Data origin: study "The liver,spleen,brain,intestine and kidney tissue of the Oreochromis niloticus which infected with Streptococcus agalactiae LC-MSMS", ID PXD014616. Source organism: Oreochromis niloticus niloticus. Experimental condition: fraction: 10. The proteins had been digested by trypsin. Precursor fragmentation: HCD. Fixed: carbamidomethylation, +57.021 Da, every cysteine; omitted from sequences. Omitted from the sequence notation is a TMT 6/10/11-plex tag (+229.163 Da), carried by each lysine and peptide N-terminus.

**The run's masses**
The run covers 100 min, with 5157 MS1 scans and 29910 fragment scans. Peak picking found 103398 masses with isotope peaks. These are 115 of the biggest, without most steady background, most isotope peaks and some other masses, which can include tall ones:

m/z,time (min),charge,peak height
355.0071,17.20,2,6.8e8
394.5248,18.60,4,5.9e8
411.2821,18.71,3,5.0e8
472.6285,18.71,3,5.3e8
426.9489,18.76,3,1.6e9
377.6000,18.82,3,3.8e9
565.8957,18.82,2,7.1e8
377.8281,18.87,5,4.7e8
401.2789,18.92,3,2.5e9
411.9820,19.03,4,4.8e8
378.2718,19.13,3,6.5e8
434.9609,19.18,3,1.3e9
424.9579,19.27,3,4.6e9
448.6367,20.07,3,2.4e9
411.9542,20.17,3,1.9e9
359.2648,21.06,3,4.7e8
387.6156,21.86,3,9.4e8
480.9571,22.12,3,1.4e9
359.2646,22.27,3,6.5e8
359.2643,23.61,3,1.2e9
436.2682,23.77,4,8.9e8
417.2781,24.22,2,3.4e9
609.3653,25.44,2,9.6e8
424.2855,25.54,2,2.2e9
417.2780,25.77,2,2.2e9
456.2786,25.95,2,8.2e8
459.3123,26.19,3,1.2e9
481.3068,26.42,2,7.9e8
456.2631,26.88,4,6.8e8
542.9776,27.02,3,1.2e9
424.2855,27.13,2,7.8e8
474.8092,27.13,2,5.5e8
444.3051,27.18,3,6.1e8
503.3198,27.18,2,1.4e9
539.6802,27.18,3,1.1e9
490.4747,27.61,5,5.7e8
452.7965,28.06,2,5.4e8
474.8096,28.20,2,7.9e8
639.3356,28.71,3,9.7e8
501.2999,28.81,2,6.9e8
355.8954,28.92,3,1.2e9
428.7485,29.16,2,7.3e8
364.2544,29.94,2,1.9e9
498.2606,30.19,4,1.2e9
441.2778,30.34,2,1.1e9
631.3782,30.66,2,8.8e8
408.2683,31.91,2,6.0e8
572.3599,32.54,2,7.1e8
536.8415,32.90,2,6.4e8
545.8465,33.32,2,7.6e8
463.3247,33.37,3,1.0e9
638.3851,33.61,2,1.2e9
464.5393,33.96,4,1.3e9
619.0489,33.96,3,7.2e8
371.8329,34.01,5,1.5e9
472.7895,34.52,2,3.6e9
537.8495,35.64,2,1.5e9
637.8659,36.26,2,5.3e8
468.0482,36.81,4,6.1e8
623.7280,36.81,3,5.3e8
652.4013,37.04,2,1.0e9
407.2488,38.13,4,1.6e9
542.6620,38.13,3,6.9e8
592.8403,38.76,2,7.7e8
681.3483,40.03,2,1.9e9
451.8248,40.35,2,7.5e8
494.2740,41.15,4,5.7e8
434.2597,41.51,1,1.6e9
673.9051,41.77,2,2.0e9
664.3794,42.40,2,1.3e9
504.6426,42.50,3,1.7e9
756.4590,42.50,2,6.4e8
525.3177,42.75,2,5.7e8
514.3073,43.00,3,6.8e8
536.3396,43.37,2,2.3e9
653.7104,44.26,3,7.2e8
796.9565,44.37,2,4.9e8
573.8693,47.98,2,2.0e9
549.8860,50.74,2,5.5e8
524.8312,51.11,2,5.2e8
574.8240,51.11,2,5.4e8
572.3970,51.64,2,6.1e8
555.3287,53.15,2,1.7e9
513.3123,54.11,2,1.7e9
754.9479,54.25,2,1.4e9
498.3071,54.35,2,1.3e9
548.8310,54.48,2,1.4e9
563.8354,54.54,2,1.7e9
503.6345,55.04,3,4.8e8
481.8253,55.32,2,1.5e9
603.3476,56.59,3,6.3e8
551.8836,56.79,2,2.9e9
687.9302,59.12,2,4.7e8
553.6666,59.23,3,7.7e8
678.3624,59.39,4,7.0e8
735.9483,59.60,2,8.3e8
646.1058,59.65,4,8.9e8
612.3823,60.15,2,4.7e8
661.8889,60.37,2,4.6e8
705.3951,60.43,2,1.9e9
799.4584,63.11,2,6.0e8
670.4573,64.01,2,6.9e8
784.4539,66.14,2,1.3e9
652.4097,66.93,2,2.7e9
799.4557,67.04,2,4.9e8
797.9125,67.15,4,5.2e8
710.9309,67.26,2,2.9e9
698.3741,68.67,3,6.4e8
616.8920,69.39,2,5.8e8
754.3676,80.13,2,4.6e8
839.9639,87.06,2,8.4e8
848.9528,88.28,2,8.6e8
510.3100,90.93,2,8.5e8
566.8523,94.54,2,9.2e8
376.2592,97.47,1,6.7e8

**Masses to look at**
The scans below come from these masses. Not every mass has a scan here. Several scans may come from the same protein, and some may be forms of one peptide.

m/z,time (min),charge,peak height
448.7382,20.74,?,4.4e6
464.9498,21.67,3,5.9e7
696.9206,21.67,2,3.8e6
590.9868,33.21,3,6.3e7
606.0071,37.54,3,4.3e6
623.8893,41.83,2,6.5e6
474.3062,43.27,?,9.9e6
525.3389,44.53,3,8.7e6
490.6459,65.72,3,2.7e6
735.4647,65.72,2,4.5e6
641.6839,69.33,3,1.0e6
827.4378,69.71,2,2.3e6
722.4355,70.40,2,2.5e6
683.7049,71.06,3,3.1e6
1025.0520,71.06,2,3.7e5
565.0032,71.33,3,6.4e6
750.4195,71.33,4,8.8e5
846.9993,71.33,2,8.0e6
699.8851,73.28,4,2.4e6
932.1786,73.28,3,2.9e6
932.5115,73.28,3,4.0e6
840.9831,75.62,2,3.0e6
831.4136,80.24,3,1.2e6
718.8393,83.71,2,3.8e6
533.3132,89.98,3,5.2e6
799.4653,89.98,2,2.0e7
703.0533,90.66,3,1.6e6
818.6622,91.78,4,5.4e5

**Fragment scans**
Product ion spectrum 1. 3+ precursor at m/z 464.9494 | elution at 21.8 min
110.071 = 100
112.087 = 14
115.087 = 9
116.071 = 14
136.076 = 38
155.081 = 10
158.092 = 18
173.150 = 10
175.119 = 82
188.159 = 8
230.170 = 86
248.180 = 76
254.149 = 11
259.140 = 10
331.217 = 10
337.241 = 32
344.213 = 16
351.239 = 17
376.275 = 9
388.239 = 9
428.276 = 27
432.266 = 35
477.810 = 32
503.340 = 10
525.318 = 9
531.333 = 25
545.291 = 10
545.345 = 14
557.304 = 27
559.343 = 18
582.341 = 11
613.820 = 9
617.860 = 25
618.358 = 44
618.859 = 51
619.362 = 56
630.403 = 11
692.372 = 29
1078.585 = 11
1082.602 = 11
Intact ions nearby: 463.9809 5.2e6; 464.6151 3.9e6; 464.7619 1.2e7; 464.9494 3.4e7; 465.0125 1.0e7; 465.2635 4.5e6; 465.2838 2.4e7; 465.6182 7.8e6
Peaks accounted for: 175.119 y1, 692.372 y6, 525.318 y7 2+, 344.213 b1, 351.239 b2 2+, 428.276 b4 2+, 477.810 b5 2+, 559.343 b6 2+, 158.092 y1-NH3, 259.140 y2-NH3, 254.149 int(PGV), 112.087 imm R-NH3, 136.076 imm Y, 230.170 whole tag
Possible sequences:
  NKPGVYTR (prob. 99%)
Source protein: trypsin (habp2, A0A669DNA3)

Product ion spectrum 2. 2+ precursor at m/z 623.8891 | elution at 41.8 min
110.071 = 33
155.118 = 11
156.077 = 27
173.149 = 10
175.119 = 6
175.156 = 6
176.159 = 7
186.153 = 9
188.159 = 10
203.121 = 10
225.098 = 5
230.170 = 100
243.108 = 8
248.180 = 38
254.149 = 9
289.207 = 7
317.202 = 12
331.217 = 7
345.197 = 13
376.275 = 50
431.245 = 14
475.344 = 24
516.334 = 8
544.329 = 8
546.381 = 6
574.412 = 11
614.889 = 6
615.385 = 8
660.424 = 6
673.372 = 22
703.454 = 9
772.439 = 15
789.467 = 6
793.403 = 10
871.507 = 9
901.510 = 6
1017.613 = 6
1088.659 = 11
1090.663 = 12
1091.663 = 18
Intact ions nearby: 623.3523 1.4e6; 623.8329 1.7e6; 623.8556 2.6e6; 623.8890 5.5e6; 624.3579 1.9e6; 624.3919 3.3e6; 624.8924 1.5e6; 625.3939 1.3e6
Peaks accounted for: 376.275 y1, 475.344 y2, 574.412 y3, 703.454 y4, 317.202 b1, 431.245 b2, 544.329 b3, 673.372 b4, 772.439 b5, 871.507 b6, 289.207 a1, 516.334 a3, 614.889 precursor-H2O 2+, 230.170 whole tag, 615.385 precursor-H2O 2+ isotope
Possible sequences:
  SNLEVVK (prob. 80%)
  SNIEVVK (prob. 15%)
Leucine and isoleucine cannot be told apart here.
Source protein: Apolipoprotein A-IV a (apoa4a, I3K841)

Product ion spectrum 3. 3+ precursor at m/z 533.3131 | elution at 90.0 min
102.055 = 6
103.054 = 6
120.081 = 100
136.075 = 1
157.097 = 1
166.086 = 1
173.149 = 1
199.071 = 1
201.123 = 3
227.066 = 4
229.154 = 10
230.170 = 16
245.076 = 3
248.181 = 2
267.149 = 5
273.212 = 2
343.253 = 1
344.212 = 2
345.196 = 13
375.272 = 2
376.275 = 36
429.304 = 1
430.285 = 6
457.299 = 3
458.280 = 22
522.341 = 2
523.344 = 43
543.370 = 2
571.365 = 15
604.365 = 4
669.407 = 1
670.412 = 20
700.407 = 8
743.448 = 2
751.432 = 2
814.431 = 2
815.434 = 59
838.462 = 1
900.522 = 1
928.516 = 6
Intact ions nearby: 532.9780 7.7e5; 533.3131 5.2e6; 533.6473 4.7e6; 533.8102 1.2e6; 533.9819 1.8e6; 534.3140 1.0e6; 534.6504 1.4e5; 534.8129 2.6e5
Peaks accounted for: 376.275 y1, 523.344 y2, 670.412 y3, 345.196 b1, 458.280 b2, 571.365 b3, 700.407 b4, 815.434 b5, 928.516 b6, 430.285 a2, 543.370 a3, 900.522 a6, 227.066 int(ED-H2O), 245.076 int(ED), 102.055 imm E, 120.081 imm F, 230.170 whole tag
Possible sequences:
  DIIEDIFFK (prob. 99%)
Source protein: trypsin (habp2, A0A669DNA3)

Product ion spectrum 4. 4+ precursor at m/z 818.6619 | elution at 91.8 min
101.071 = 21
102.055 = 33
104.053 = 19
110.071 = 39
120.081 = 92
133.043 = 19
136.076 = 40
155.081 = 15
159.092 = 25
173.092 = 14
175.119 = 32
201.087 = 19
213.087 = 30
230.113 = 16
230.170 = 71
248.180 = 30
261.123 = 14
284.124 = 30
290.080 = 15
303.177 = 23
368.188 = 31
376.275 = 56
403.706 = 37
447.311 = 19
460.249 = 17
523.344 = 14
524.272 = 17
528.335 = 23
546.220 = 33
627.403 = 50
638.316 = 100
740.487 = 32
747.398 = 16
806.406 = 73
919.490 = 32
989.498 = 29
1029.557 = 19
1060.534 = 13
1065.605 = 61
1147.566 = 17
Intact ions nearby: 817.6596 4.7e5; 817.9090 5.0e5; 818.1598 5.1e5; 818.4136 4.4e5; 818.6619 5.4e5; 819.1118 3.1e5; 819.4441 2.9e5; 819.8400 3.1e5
Peaks accounted for: 175.119 y1, 303.177 y2, 524.272 b2, 638.316 b3, 806.406 b5, 919.490 b6, 284.124 int(APD), 101.071 imm Q, 104.053 imm M, 110.071 imm H, 120.081 imm F, 136.076 imm Y, 230.170 whole tag
Possible sequences:
  YMNPAIVAPDGFDIIDLSAGGQLHQDQR picked at isotope +1 (prob. 30%)
  YMNPAIVAPDGFDIIDLSAGGQLHQ[+0.9840]DQR (prob. 15%)
  YMNPAIVAPDGFDIIDLSAGGQ[+0.9840]LHQDQR (prob. 15%)
A deamidated peptide is hard to tell from a heavier isotope of the unmodified one.
Source protein: IQ motif containing GTPase activating protein 2 (IQGAP2, I3KGQ1), if the peptide is right

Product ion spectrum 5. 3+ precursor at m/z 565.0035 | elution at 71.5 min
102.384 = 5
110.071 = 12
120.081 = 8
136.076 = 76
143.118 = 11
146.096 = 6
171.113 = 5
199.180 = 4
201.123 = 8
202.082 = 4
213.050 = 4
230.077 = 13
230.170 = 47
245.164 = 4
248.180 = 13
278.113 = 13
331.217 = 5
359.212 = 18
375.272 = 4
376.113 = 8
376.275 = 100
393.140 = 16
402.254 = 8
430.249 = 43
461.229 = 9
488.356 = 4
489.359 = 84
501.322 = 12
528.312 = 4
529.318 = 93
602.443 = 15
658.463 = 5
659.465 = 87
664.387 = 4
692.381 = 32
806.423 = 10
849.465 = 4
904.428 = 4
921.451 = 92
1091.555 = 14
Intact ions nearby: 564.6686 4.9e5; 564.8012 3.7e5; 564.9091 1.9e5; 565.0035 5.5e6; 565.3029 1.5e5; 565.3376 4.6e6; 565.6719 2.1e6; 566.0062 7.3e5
Peaks accounted for: 376.275 y1, 489.359 y2, 602.443 y3, 659.465 y4, 359.212 b1, 430.249 b2, 529.318 b3, 692.381 b4, 806.423 b5, 921.451 b6, 1091.555 b8, 904.428 b6-NH3, 331.217 a1, 402.254 a2, 664.387 a4, 143.118 int(AV-CO), 171.113 int(AV), 202.082 int(ND-CO), 230.077 int(ND), 278.113 int(YN), 393.140 int(YND), 136.076 imm Y, 230.170 whole tag
Possible sequences:
  EAVYNDIGLLK (prob. 99%)
Source protein: trypsin (habp2, A0A669DNA3)

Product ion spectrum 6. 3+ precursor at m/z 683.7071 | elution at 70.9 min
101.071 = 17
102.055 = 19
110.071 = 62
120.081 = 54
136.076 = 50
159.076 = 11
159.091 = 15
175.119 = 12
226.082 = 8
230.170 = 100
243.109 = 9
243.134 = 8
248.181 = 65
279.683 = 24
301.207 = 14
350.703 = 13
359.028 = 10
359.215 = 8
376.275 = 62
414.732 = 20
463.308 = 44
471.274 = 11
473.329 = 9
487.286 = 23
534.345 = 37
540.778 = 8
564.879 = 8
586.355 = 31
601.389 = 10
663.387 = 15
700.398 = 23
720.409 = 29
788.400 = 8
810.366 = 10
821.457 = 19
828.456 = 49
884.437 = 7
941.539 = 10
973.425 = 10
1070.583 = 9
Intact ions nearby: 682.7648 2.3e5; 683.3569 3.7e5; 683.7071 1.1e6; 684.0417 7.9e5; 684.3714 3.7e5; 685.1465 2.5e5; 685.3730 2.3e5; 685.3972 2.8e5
Peaks accounted for: 376.275 y1, 463.308 y2, 534.345 y3, 663.387 y4, 720.409 y5, 821.457 y6, 301.207 b1, 487.286 b2, 586.355 b3, 700.398 b4, 828.456 b5, 941.539 b6, 1070.583 b7, 101.071 imm Q, 102.055 imm E, 159.091 imm W, 230.170 whole tag
Possible sequences:
  AWVNQLESATGEASK (prob. 99%)
Source protein: IQ motif containing GTPase activating protein 2 (IQGAP2, I3KGQ1)

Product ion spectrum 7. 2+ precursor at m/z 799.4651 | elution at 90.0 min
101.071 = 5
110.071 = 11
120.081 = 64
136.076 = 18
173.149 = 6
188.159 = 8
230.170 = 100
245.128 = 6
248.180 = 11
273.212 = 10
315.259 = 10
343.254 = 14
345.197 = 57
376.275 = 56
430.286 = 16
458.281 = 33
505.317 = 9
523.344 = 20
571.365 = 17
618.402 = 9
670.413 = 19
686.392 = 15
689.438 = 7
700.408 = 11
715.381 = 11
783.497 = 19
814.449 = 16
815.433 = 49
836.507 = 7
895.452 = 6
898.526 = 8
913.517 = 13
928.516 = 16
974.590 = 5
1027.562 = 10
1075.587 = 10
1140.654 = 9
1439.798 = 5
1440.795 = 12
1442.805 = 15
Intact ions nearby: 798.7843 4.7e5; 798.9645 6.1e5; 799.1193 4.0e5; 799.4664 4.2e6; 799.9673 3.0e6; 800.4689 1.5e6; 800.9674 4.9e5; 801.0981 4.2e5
The same neutral mass as scan 3, at another charge and at about the same time. Recurring here: scan 3's b2, b3, b4, b5, b6, y1, y2 and y3.
Peaks accounted for: 376.275 y1, 523.344 y2, 670.413 y3, 783.497 y4, 898.526 y5, 1027.562 y6, 1140.654 y7, 345.197 b1, 458.281 b2, 571.365 b3, 700.408 b4, 815.433 b5, 928.516 b6, 1075.587 b7, 430.286 a2, 120.081 imm F, 230.170 whole tag
Possible sequences:
  DIIEDIFFK (prob. 99%)
Source protein: trypsin (habp2, A0A669DNA3)

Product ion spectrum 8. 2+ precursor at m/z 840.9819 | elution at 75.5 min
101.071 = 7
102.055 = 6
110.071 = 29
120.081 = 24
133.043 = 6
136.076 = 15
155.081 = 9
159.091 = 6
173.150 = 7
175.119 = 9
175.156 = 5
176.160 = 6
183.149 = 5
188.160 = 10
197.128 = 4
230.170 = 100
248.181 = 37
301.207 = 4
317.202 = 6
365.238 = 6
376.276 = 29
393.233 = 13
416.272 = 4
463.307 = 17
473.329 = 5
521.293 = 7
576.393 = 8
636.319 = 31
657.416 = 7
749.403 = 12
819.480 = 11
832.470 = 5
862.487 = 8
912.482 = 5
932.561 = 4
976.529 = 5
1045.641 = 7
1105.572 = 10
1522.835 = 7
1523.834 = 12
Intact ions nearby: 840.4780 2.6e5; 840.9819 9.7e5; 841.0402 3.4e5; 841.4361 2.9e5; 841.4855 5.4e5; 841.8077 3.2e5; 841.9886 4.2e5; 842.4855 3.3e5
Peaks accounted for: 376.276 y1, 463.307 y2, 576.393 y3, 819.480 y5, 932.561 y6, 1045.641 y7, 393.233 b1, 521.293 b2, 636.319 b3, 749.403 b4, 862.487 b5, 976.529 b6, 1105.572 b7, 365.238 a1, 832.470 precursor-NH3 2+, 101.071 imm Q, 102.055 imm E, 136.076 imm Y, 230.170 whole tag
Possible sequences:
  YQDLINEISK (prob. 99%)
Source protein: IQ motif containing GTPase activating protein 2 (IQGAP2, I3KGQ1)

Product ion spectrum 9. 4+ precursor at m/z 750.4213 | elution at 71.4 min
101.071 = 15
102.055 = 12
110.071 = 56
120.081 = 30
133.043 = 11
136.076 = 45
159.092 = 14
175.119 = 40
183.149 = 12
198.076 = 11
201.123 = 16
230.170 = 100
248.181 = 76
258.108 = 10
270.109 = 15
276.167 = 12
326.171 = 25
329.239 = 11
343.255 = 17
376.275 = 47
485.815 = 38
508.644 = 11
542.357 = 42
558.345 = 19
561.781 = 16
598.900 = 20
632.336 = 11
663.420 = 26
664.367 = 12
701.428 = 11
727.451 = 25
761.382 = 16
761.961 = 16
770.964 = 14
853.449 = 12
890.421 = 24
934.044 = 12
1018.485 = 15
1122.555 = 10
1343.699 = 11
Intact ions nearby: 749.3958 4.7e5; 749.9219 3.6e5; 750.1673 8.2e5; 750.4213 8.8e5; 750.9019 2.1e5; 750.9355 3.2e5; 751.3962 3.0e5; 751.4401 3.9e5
Peaks accounted for: 175.119 y1, 276.167 y2, 632.336 y5, 761.382 y6, 890.421 y7, 1018.485 y8, 485.815 b4 2+, 542.357 b5 2+, 598.900 b6 2+, 663.420 b7 2+, 727.451 b8 2+, 770.964 b9 2+, 761.961 b9-H2O 2+, 201.123 int(VT), 258.108 int(EQ), 326.171 int(PLD), 101.071 imm Q, 102.055 imm E, 110.071 imm H, 120.081 imm F, 230.170 whole tag
Possible sequences:
  KFVHLLEQSPLDLQEEQEVTR picked at isotope +2 (prob. 99%)
Source protein: IQ motif containing GTPase activating protein 2 (IQGAP2, I3KGQ1)

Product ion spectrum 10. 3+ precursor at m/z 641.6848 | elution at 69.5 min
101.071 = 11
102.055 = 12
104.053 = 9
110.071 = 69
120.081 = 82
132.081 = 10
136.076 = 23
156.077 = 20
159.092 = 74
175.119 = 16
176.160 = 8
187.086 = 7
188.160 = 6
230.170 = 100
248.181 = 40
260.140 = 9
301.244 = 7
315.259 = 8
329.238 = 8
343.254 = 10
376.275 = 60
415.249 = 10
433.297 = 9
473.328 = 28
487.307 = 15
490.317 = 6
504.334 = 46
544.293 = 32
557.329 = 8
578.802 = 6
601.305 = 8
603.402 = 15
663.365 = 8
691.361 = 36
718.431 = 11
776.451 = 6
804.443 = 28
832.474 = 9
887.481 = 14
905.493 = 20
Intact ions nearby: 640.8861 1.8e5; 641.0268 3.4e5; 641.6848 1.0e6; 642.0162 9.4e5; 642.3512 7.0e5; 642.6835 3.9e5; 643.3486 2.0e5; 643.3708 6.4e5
Peaks accounted for: 376.275 y1, 504.334 y2, 603.402 y3, 718.431 y4, 832.474 y5, 415.249 b2, 544.293 b3, 691.361 b4, 804.443 b5, 905.493 b6, 487.307 y2-NH3, 887.481 b6-H2O, 663.365 a4, 776.451 a5, 101.071 imm Q, 102.055 imm E, 120.081 imm F, 159.092 imm W, 230.170 whole tag
Possible sequences:
  GQEFLTWNDVQK (prob. 99%)
Source protein: IQ motif containing GTPase activating protein 2 (IQGAP2, I3KGQ1)

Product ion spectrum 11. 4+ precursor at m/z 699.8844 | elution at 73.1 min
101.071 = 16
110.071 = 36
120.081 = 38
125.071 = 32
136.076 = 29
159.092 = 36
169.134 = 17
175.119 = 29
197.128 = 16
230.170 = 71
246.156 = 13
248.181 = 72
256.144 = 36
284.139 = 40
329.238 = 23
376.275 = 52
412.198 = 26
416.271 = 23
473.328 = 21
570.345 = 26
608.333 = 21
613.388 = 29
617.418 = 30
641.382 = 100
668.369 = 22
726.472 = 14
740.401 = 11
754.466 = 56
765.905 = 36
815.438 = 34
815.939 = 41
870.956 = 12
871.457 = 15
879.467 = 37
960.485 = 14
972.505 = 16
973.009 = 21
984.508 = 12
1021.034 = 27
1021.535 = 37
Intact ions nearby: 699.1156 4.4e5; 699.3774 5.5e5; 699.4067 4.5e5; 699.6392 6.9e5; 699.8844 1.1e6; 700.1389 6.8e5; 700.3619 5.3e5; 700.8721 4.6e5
Peaks accounted for: 175.119 y1, 960.485 y9, 608.333 y11 2+, 765.905 y14 2+, 815.438 y15 2+, 879.467 y16 2+, 972.505 y17 2+, 1021.034 y18 2+, 329.238 b1, 416.271 b2, 570.345 b4, 641.382 b5, 754.466 b6, 870.956 y16-NH3 2+, 613.388 a5, 726.472 a6, 256.144 int(PW-CO), 284.139 int(PW), 412.198 int(PWQ), 101.071 imm Q, 120.081 imm F, 159.092 imm W, 230.170 whole tag, 815.939 y15 2+ isotope, 871.457 y16-NH3 2+ isotope, 973.009 y17 2+ isotope, 1021.535 y18 2+ isotope
Possible sequences:
  VSPGAIPWQVSVEVRPTGSAQPFR picked at isotope +2 (prob. 98%)
Source protein: trypsin (habp2, A0A669DNA3)

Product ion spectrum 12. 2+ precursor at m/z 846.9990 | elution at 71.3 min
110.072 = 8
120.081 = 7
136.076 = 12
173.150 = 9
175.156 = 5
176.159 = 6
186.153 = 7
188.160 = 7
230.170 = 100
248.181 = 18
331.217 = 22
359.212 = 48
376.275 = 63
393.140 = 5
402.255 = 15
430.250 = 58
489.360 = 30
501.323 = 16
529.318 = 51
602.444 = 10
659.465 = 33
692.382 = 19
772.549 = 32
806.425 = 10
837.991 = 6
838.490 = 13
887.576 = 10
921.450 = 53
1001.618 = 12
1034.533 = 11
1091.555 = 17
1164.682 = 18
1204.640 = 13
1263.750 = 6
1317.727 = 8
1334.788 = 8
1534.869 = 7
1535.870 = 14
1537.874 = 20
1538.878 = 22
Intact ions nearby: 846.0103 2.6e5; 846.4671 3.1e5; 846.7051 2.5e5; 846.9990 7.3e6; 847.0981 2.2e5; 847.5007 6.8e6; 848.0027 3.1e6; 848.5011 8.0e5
Same neutral mass as scan 5, in a different charge state and at about the same time. Shared peaks include scan 5's b4, b5, b6, b8, y1, y2, y3 and y4.
Peaks accounted for: 376.275 y1, 489.360 y2, 602.444 y3, 659.465 y4, 772.549 y5, 887.576 y6, 1001.618 y7, 1164.682 y8, 1263.750 y9, 1334.788 y10, 359.212 b1, 430.250 b2, 529.318 b3, 692.382 b4, 806.425 b5, 921.450 b6, 1034.533 b7, 1091.555 b8, 1204.640 b9, 1317.727 b10, 331.217 a1, 402.255 a2, 837.991 precursor-H2O 2+, 838.490 precursor-NH3 2+, 393.140 int(YND), 136.076 imm Y, 230.170 whole tag
Possible sequences:
  EAVYNDIGLLK (prob. 99%)
Source protein: trypsin (habp2, A0A669DNA3)

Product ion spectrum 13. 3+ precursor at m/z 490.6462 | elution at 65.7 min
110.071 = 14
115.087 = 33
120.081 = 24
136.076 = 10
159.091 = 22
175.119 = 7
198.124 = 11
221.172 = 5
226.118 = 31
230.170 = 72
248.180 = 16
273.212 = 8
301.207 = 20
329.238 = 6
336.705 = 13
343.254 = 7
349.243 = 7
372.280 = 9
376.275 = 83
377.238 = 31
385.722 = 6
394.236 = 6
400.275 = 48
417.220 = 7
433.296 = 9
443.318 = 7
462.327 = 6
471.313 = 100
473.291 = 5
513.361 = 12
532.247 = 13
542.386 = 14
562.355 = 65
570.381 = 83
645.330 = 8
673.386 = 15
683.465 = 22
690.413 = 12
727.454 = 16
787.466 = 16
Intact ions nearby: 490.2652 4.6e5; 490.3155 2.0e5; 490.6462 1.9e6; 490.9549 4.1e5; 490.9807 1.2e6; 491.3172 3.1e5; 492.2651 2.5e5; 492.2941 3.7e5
Peaks accounted for: 376.275 y1, 562.355 y2, 690.413 y3, 787.466 y4, 394.236 y4 2+, 301.207 b1, 400.275 b2, 471.313 b3, 570.381 b4, 683.465 b5, 673.386 y3-NH3, 385.722 y4-NH3 2+, 273.212 a1, 372.280 a2, 443.318 a3, 542.386 a4, 198.124 int(PQ-CO), 226.118 int(PQ), 159.091 imm W, 230.170 whole tag
Possible sequences:
  AVAVLPQWK (prob. 99%)
Source protein: V-type proton ATPase subunit a (TCIRG1, A0A669EWQ1)

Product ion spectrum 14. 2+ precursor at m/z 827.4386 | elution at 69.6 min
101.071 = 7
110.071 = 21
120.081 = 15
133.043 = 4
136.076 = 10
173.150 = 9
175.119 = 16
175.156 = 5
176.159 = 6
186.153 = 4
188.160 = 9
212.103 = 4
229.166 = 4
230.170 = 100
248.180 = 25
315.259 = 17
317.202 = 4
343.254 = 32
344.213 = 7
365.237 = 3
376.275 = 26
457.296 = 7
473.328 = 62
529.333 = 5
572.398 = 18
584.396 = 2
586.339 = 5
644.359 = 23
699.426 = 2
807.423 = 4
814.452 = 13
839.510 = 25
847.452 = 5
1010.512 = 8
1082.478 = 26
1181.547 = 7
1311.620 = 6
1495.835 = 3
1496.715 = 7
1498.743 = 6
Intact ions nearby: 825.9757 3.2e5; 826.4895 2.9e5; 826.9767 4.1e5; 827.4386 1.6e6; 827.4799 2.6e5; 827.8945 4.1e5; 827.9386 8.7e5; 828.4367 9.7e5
Peaks accounted for: 376.275 y1, 473.328 y2, 572.398 y3, 344.213 y4 2+, 847.452 y5, 1010.512 y6, 1311.620 y8, 343.254 b1, 529.333 b2, 644.359 b3, 807.423 b4, 1082.478 b6, 1181.547 b7, 315.259 a1, 133.043 imm C(cam), 136.076 imm Y, 230.170 whole tag
Possible sequences:
  LWDYCDVPK (prob. 99%)
Source protein: trypsin (habp2, A0A669DNA3)

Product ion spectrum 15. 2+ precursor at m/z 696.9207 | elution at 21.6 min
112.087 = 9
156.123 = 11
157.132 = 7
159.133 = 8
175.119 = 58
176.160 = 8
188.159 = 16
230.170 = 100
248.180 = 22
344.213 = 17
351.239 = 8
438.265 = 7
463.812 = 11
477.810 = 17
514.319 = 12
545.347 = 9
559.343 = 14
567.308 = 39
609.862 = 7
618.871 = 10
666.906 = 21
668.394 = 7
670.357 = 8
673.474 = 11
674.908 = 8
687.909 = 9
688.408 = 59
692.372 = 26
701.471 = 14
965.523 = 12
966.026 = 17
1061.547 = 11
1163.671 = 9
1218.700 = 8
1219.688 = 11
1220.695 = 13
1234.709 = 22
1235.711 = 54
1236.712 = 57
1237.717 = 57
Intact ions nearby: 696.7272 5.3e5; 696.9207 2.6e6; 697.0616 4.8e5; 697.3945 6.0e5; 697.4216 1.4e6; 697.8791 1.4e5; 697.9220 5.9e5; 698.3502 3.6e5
Same neutral mass as scan 1, at another charge and at about the same time. The peaks in common include scan 1's b1, b5 2+, b6 2+, y1 and y6.
Peaks accounted for: 175.119 y1, 692.372 y6, 344.213 b1, 701.471 b2, 477.810 b5 2+, 559.343 b6 2+, 609.862 b7 2+, 673.474 a2, 687.909 precursor-H2O 2+, 688.408 precursor-NH3 2+, 112.087 imm R-NH3, 230.170 whole tag
Possible sequences:
  NKPGVYTR (prob. 98%)
Source protein: trypsin (habp2, A0A669DNA3)

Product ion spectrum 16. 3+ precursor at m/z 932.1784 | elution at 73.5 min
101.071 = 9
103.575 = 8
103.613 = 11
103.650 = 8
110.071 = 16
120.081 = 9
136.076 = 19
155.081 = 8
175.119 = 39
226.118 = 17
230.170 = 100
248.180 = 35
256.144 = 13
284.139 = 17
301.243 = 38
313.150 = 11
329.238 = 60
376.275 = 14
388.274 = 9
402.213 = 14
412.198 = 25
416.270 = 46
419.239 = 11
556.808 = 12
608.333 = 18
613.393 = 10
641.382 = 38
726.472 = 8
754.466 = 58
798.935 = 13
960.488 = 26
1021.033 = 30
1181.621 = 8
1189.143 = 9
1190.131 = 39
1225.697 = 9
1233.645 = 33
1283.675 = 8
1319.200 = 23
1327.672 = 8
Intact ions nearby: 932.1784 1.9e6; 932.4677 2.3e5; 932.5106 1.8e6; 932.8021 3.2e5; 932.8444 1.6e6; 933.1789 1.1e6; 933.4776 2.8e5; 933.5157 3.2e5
Peaks accounted for: 175.119 y1, 419.239 y3, 960.488 y9, 608.333 y11 2+, 1021.033 y18 2+, 1190.131 y22 2+, 1233.645 y23 2+, 329.238 b1, 416.270 b2, 641.382 b5, 754.466 b6, 402.213 y3-NH3, 1327.672 y12-NH3, 1181.621 y22-NH3 2+, 301.243 a1, 388.274 a2, 726.472 a6, 155.081 int(PG), 226.118 int(QP), 256.144 int(PW-CO), 284.139 int(PW), 313.150 int(SPGA), 412.198 int(PWQ), 101.071 imm Q, 120.081 imm F, 230.170 whole tag
Possible sequences:
  VSPGAIPWQVSVEVRPTGSAQPFR (prob. 90%)
Source protein: trypsin (habp2, A0A669DNA3)

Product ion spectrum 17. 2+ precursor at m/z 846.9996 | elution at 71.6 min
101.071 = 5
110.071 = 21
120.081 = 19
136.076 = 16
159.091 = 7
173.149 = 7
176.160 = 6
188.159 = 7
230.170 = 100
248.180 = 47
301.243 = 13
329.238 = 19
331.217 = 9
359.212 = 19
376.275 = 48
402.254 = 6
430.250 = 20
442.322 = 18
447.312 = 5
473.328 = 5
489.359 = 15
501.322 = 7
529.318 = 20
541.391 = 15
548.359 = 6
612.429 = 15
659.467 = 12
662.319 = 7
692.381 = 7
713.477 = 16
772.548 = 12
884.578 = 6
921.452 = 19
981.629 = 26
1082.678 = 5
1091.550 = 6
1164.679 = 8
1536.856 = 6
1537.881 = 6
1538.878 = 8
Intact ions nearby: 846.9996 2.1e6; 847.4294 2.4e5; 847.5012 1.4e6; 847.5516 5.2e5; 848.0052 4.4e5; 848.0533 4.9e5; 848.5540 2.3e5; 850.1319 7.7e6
Same precursor as scan 12 and at about the same time. Recurring here: scan 12's b4, b6, b8, y1, y2, y4, y5 and y8.
Peaks accounted for: 376.275 y1, 489.359 y2, 659.467 y4, 772.548 y5, 1164.679 y8, 359.212 b1, 430.250 b2, 529.318 b3, 692.381 b4, 921.452 b6, 1091.550 b8, 331.217 a1, 402.254 a2, 136.076 imm Y, 230.170 whole tag
Possible sequences:
  EAVYNDIGLLK (prob. 99%)
Source protein: trypsin (habp2, A0A669DNA3)

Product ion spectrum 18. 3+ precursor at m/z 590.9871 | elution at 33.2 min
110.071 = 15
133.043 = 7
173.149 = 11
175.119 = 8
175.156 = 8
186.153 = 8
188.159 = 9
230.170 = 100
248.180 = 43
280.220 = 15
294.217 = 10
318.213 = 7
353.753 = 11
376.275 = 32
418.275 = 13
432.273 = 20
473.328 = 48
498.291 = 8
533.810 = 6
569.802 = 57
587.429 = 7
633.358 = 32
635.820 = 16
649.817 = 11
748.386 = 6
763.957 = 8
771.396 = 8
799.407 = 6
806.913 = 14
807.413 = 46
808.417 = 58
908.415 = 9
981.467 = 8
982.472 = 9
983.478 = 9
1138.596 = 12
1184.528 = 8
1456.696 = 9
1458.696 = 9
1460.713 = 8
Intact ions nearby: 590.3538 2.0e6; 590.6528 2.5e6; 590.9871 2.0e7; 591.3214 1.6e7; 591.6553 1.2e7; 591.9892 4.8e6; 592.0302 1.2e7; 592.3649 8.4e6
Peaks accounted for: 376.275 y1, 473.328 y2, 633.358 y3, 748.386 y4, 908.415 y5, 1184.528 y7, 587.429 b1, 294.217 b1 2+, 432.273 b3 2+, 1138.596 b5, 569.802 b5 2+, 649.817 b6 2+, 133.043 imm C(cam), 230.170 whole tag
Possible sequences:
  KFECDCPK (prob. 99%)
Source protein: trypsin (habp2, A0A669DNA3)

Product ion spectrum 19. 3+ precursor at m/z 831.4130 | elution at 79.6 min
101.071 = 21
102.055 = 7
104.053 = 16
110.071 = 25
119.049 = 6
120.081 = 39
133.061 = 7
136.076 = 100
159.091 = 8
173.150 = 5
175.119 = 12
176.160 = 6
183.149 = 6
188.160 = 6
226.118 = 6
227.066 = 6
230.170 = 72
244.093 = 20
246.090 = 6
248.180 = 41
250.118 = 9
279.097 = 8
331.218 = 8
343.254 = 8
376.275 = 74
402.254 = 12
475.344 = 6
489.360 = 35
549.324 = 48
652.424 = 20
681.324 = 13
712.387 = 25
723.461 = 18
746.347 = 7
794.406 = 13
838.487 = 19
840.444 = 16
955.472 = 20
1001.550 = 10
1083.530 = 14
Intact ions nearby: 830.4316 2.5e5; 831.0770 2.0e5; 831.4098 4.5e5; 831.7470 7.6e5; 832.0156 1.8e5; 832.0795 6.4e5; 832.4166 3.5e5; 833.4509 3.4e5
Peaks accounted for: 376.275 y1, 489.360 y2, 652.424 y3, 723.461 y4, 838.487 y5, 1001.550 y6, 331.218 b1, 402.254 b2, 549.324 b3, 712.387 b4, 840.444 b5, 955.472 b6, 1083.530 b7, 244.093 int(QD), 246.090 int(MN), 279.097 int(YD), 101.071 imm Q, 104.053 imm M, 120.081 imm F, 136.076 imm Y, 230.170 whole tag
Possible sequences:
  TAFYQDQMNYYDAYIK (prob. 99%)
Source protein: IQ motif containing GTPase activating protein 2 (IQGAP2, I3KGQ1)

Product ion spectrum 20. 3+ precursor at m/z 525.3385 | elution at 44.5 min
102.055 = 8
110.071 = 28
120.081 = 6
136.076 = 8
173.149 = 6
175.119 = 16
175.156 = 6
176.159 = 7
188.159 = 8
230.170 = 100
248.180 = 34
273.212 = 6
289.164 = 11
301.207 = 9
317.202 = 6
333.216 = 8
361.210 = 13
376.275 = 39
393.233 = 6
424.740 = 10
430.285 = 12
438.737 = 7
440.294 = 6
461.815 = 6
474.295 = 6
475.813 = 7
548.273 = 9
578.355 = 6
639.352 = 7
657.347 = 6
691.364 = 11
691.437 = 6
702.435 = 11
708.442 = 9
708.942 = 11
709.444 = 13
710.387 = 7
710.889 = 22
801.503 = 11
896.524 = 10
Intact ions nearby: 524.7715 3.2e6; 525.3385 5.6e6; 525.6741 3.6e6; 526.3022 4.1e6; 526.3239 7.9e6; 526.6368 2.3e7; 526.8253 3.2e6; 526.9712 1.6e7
Peaks accounted for: 376.275 y1, 801.503 y5, 230.170 whole tag
Possible sequences:
  WKPQSLK (prob. 45%)
Source protein: IQ motif containing GTPase activating protein 2 (IQGAP2, I3KGQ1), if the peptide is right

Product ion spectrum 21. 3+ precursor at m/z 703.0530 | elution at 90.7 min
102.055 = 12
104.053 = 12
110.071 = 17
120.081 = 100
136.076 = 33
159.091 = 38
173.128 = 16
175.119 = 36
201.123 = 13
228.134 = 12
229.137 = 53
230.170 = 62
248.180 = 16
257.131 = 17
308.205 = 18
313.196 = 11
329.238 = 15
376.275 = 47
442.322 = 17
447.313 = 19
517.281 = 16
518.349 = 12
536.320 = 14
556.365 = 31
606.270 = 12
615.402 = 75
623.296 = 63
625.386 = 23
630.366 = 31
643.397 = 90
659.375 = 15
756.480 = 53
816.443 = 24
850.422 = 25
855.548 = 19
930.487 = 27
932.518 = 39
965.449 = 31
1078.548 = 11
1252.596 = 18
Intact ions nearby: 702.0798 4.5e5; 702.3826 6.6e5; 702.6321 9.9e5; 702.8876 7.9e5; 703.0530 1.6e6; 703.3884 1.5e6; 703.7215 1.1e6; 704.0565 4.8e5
Peaks accounted for: 175.119 y1, 623.296 y5, 850.422 y7, 965.449 y8, 1252.596 y11, 329.238 b1, 442.322 b2, 556.365 b3, 643.397 b4, 756.480 b5, 855.548 b6, 606.270 y5-NH3, 625.386 b4-H2O, 173.128 int(SI-CO), 201.123 int(SI), 228.134 int(LN), 104.053 imm M, 136.076 imm Y, 230.170 whole tag
Possible sequences:
  VLNSIVSSLDNLPYGMR (prob. 99%)
Source protein: IQ motif containing GTPase activating protein 2 (IQGAP2, I3KGQ1)
Apparently also in the isolation window: AGIGMVDGFLSLVPAAK, 3+, precursor 702.08. Ions: 376.275 y1, 447.313 y2, 518.349 y3, 615.402 y4, 659.375 b5, 930.487 b8

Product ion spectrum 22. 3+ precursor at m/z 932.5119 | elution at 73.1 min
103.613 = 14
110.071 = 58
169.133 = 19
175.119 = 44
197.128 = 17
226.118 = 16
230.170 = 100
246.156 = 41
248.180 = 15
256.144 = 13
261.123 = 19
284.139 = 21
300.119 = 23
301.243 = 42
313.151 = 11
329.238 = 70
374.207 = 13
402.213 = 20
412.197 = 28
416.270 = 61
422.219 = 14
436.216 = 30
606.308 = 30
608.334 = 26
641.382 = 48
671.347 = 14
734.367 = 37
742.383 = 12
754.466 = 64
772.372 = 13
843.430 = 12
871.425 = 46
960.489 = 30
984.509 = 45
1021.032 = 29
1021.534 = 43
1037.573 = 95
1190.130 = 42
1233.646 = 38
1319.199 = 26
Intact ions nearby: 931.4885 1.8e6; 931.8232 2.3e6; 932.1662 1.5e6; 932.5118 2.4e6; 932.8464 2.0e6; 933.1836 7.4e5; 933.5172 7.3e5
Peaks accounted for: 175.119 y1, 960.489 y9, 608.334 y11 2+, 1021.032 y18 2+, 1190.130 y22 2+, 1233.646 y23 2+, 329.238 b1, 416.270 b2, 641.382 b5, 754.466 b6, 402.213 y3-NH3, 301.243 a1, 226.118 int(PGA), 313.151 int(SPGA), 412.197 int(PWQ), 230.170 whole tag, 1021.534 y18 2+ isotope
Possible sequences:
  VSPGAIPWQVSVEVRPTGSAQPFR picked at isotope +1 (prob. 90%)
Source protein: trypsin (habp2, A0A669DNA3)

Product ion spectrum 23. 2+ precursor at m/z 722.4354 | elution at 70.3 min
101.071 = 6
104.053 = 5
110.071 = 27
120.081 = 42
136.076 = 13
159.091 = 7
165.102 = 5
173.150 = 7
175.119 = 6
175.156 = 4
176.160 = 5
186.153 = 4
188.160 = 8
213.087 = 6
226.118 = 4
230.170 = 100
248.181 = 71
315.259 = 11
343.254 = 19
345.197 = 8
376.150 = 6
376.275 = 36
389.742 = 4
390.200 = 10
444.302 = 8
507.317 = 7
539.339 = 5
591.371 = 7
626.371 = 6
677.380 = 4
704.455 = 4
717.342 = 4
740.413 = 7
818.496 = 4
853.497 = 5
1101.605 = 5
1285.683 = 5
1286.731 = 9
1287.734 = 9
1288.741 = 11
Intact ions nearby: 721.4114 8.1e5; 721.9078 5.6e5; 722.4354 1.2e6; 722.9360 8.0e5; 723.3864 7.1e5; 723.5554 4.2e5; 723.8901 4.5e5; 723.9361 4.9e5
Peaks accounted for: 376.275 y1, 539.339 y2, 626.371 y3, 740.413 y4, 853.497 y5, 1101.605 y7, 343.254 b1, 444.302 b2, 591.371 b3, 704.455 b4, 818.496 b5, 315.259 a1, 120.081 imm F, 136.076 imm Y, 230.170 whole tag
Possible sequences:
  LTFLNSYK (prob. 99%)
Source protein: V-type proton ATPase subunit a (TCIRG1, A0A669EWQ1)

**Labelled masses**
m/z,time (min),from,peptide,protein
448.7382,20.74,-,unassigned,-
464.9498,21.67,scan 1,NKPGVYTR,habp2
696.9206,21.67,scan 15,NKPGVYTR,habp2
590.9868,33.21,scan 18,KFECDCPK,habp2
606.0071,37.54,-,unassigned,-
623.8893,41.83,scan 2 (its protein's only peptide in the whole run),SNLEVVK (I or L uncertain),apoa4a (rests on one peptide)
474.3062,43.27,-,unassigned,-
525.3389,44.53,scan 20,WKPQSLK (only a guess),"IQGAP2, if the peptide is right"
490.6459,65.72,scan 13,AVAVLPQWK,TCIRG1
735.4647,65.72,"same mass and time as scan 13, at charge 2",AVAVLPQWK,TCIRG1
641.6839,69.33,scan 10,GQEFLTWNDVQK,IQGAP2
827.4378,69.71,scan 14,LWDYCDVPK,habp2
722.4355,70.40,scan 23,LTFLNSYK,TCIRG1
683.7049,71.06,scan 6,AWVNQLESATGEASK,IQGAP2
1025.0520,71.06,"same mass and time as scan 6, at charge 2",AWVNQLESATGEASK,IQGAP2
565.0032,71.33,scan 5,EAVYNDIGLLK,habp2
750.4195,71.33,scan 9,KFVHLLEQSPLDLQEEQEVTR picked at isotope +2,IQGAP2
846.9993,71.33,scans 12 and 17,EAVYNDIGLLK,habp2
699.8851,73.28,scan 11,VSPGAIPWQVSVEVRPTGSAQPFR picked at isotope +2,habp2
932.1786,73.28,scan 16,VSPGAIPWQVSVEVRPTGSAQPFR,habp2
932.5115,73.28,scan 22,VSPGAIPWQVSVEVRPTGSAQPFR picked at isotope +1,habp2
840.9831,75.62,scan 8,YQDLINEISK,IQGAP2
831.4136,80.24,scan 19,TAFYQDQMNYYDAYIK,IQGAP2
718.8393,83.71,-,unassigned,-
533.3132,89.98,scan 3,DIIEDIFFK,habp2
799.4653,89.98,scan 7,DIIEDIFFK,habp2
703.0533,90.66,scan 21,VLNSIVSSLDNLPYGMR,IQGAP2
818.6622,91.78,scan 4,YMNPAIVAPDGFDIIDLSAGGQLHQDQR picked at isotope +1 (only a guess),"IQGAP2, if the peptide is right"

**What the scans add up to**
- Scans 1, 3, 5, 7, 11, 12, 14, 15, 16, 17, 18 and 22: 6 peptides of trypsin (habp2, A0A669DNA3). These scans cover residues 150-158, 203-210, 372-380, 507-530, 591-601 and 722-729 of its 746 residues.
- Scans 6, 8, 9, 10, 19 and 21: 6 peptides of IQ motif containing GTPase activating protein 2 (IQGAP2, I3KGQ1). These scans cover residues 511-522, 870-890, 1095-1109, 1143-1159, 1478-1487 and 1517-1532 of its 1662 residues. Scans 4 and 20 may belong here too.
- Scans 13 and 23: 2 peptides of V-type proton ATPase subunit a (TCIRG1, A0A669EWQ1). These scans cover residues 285-293 and 529-536 of its 827 residues.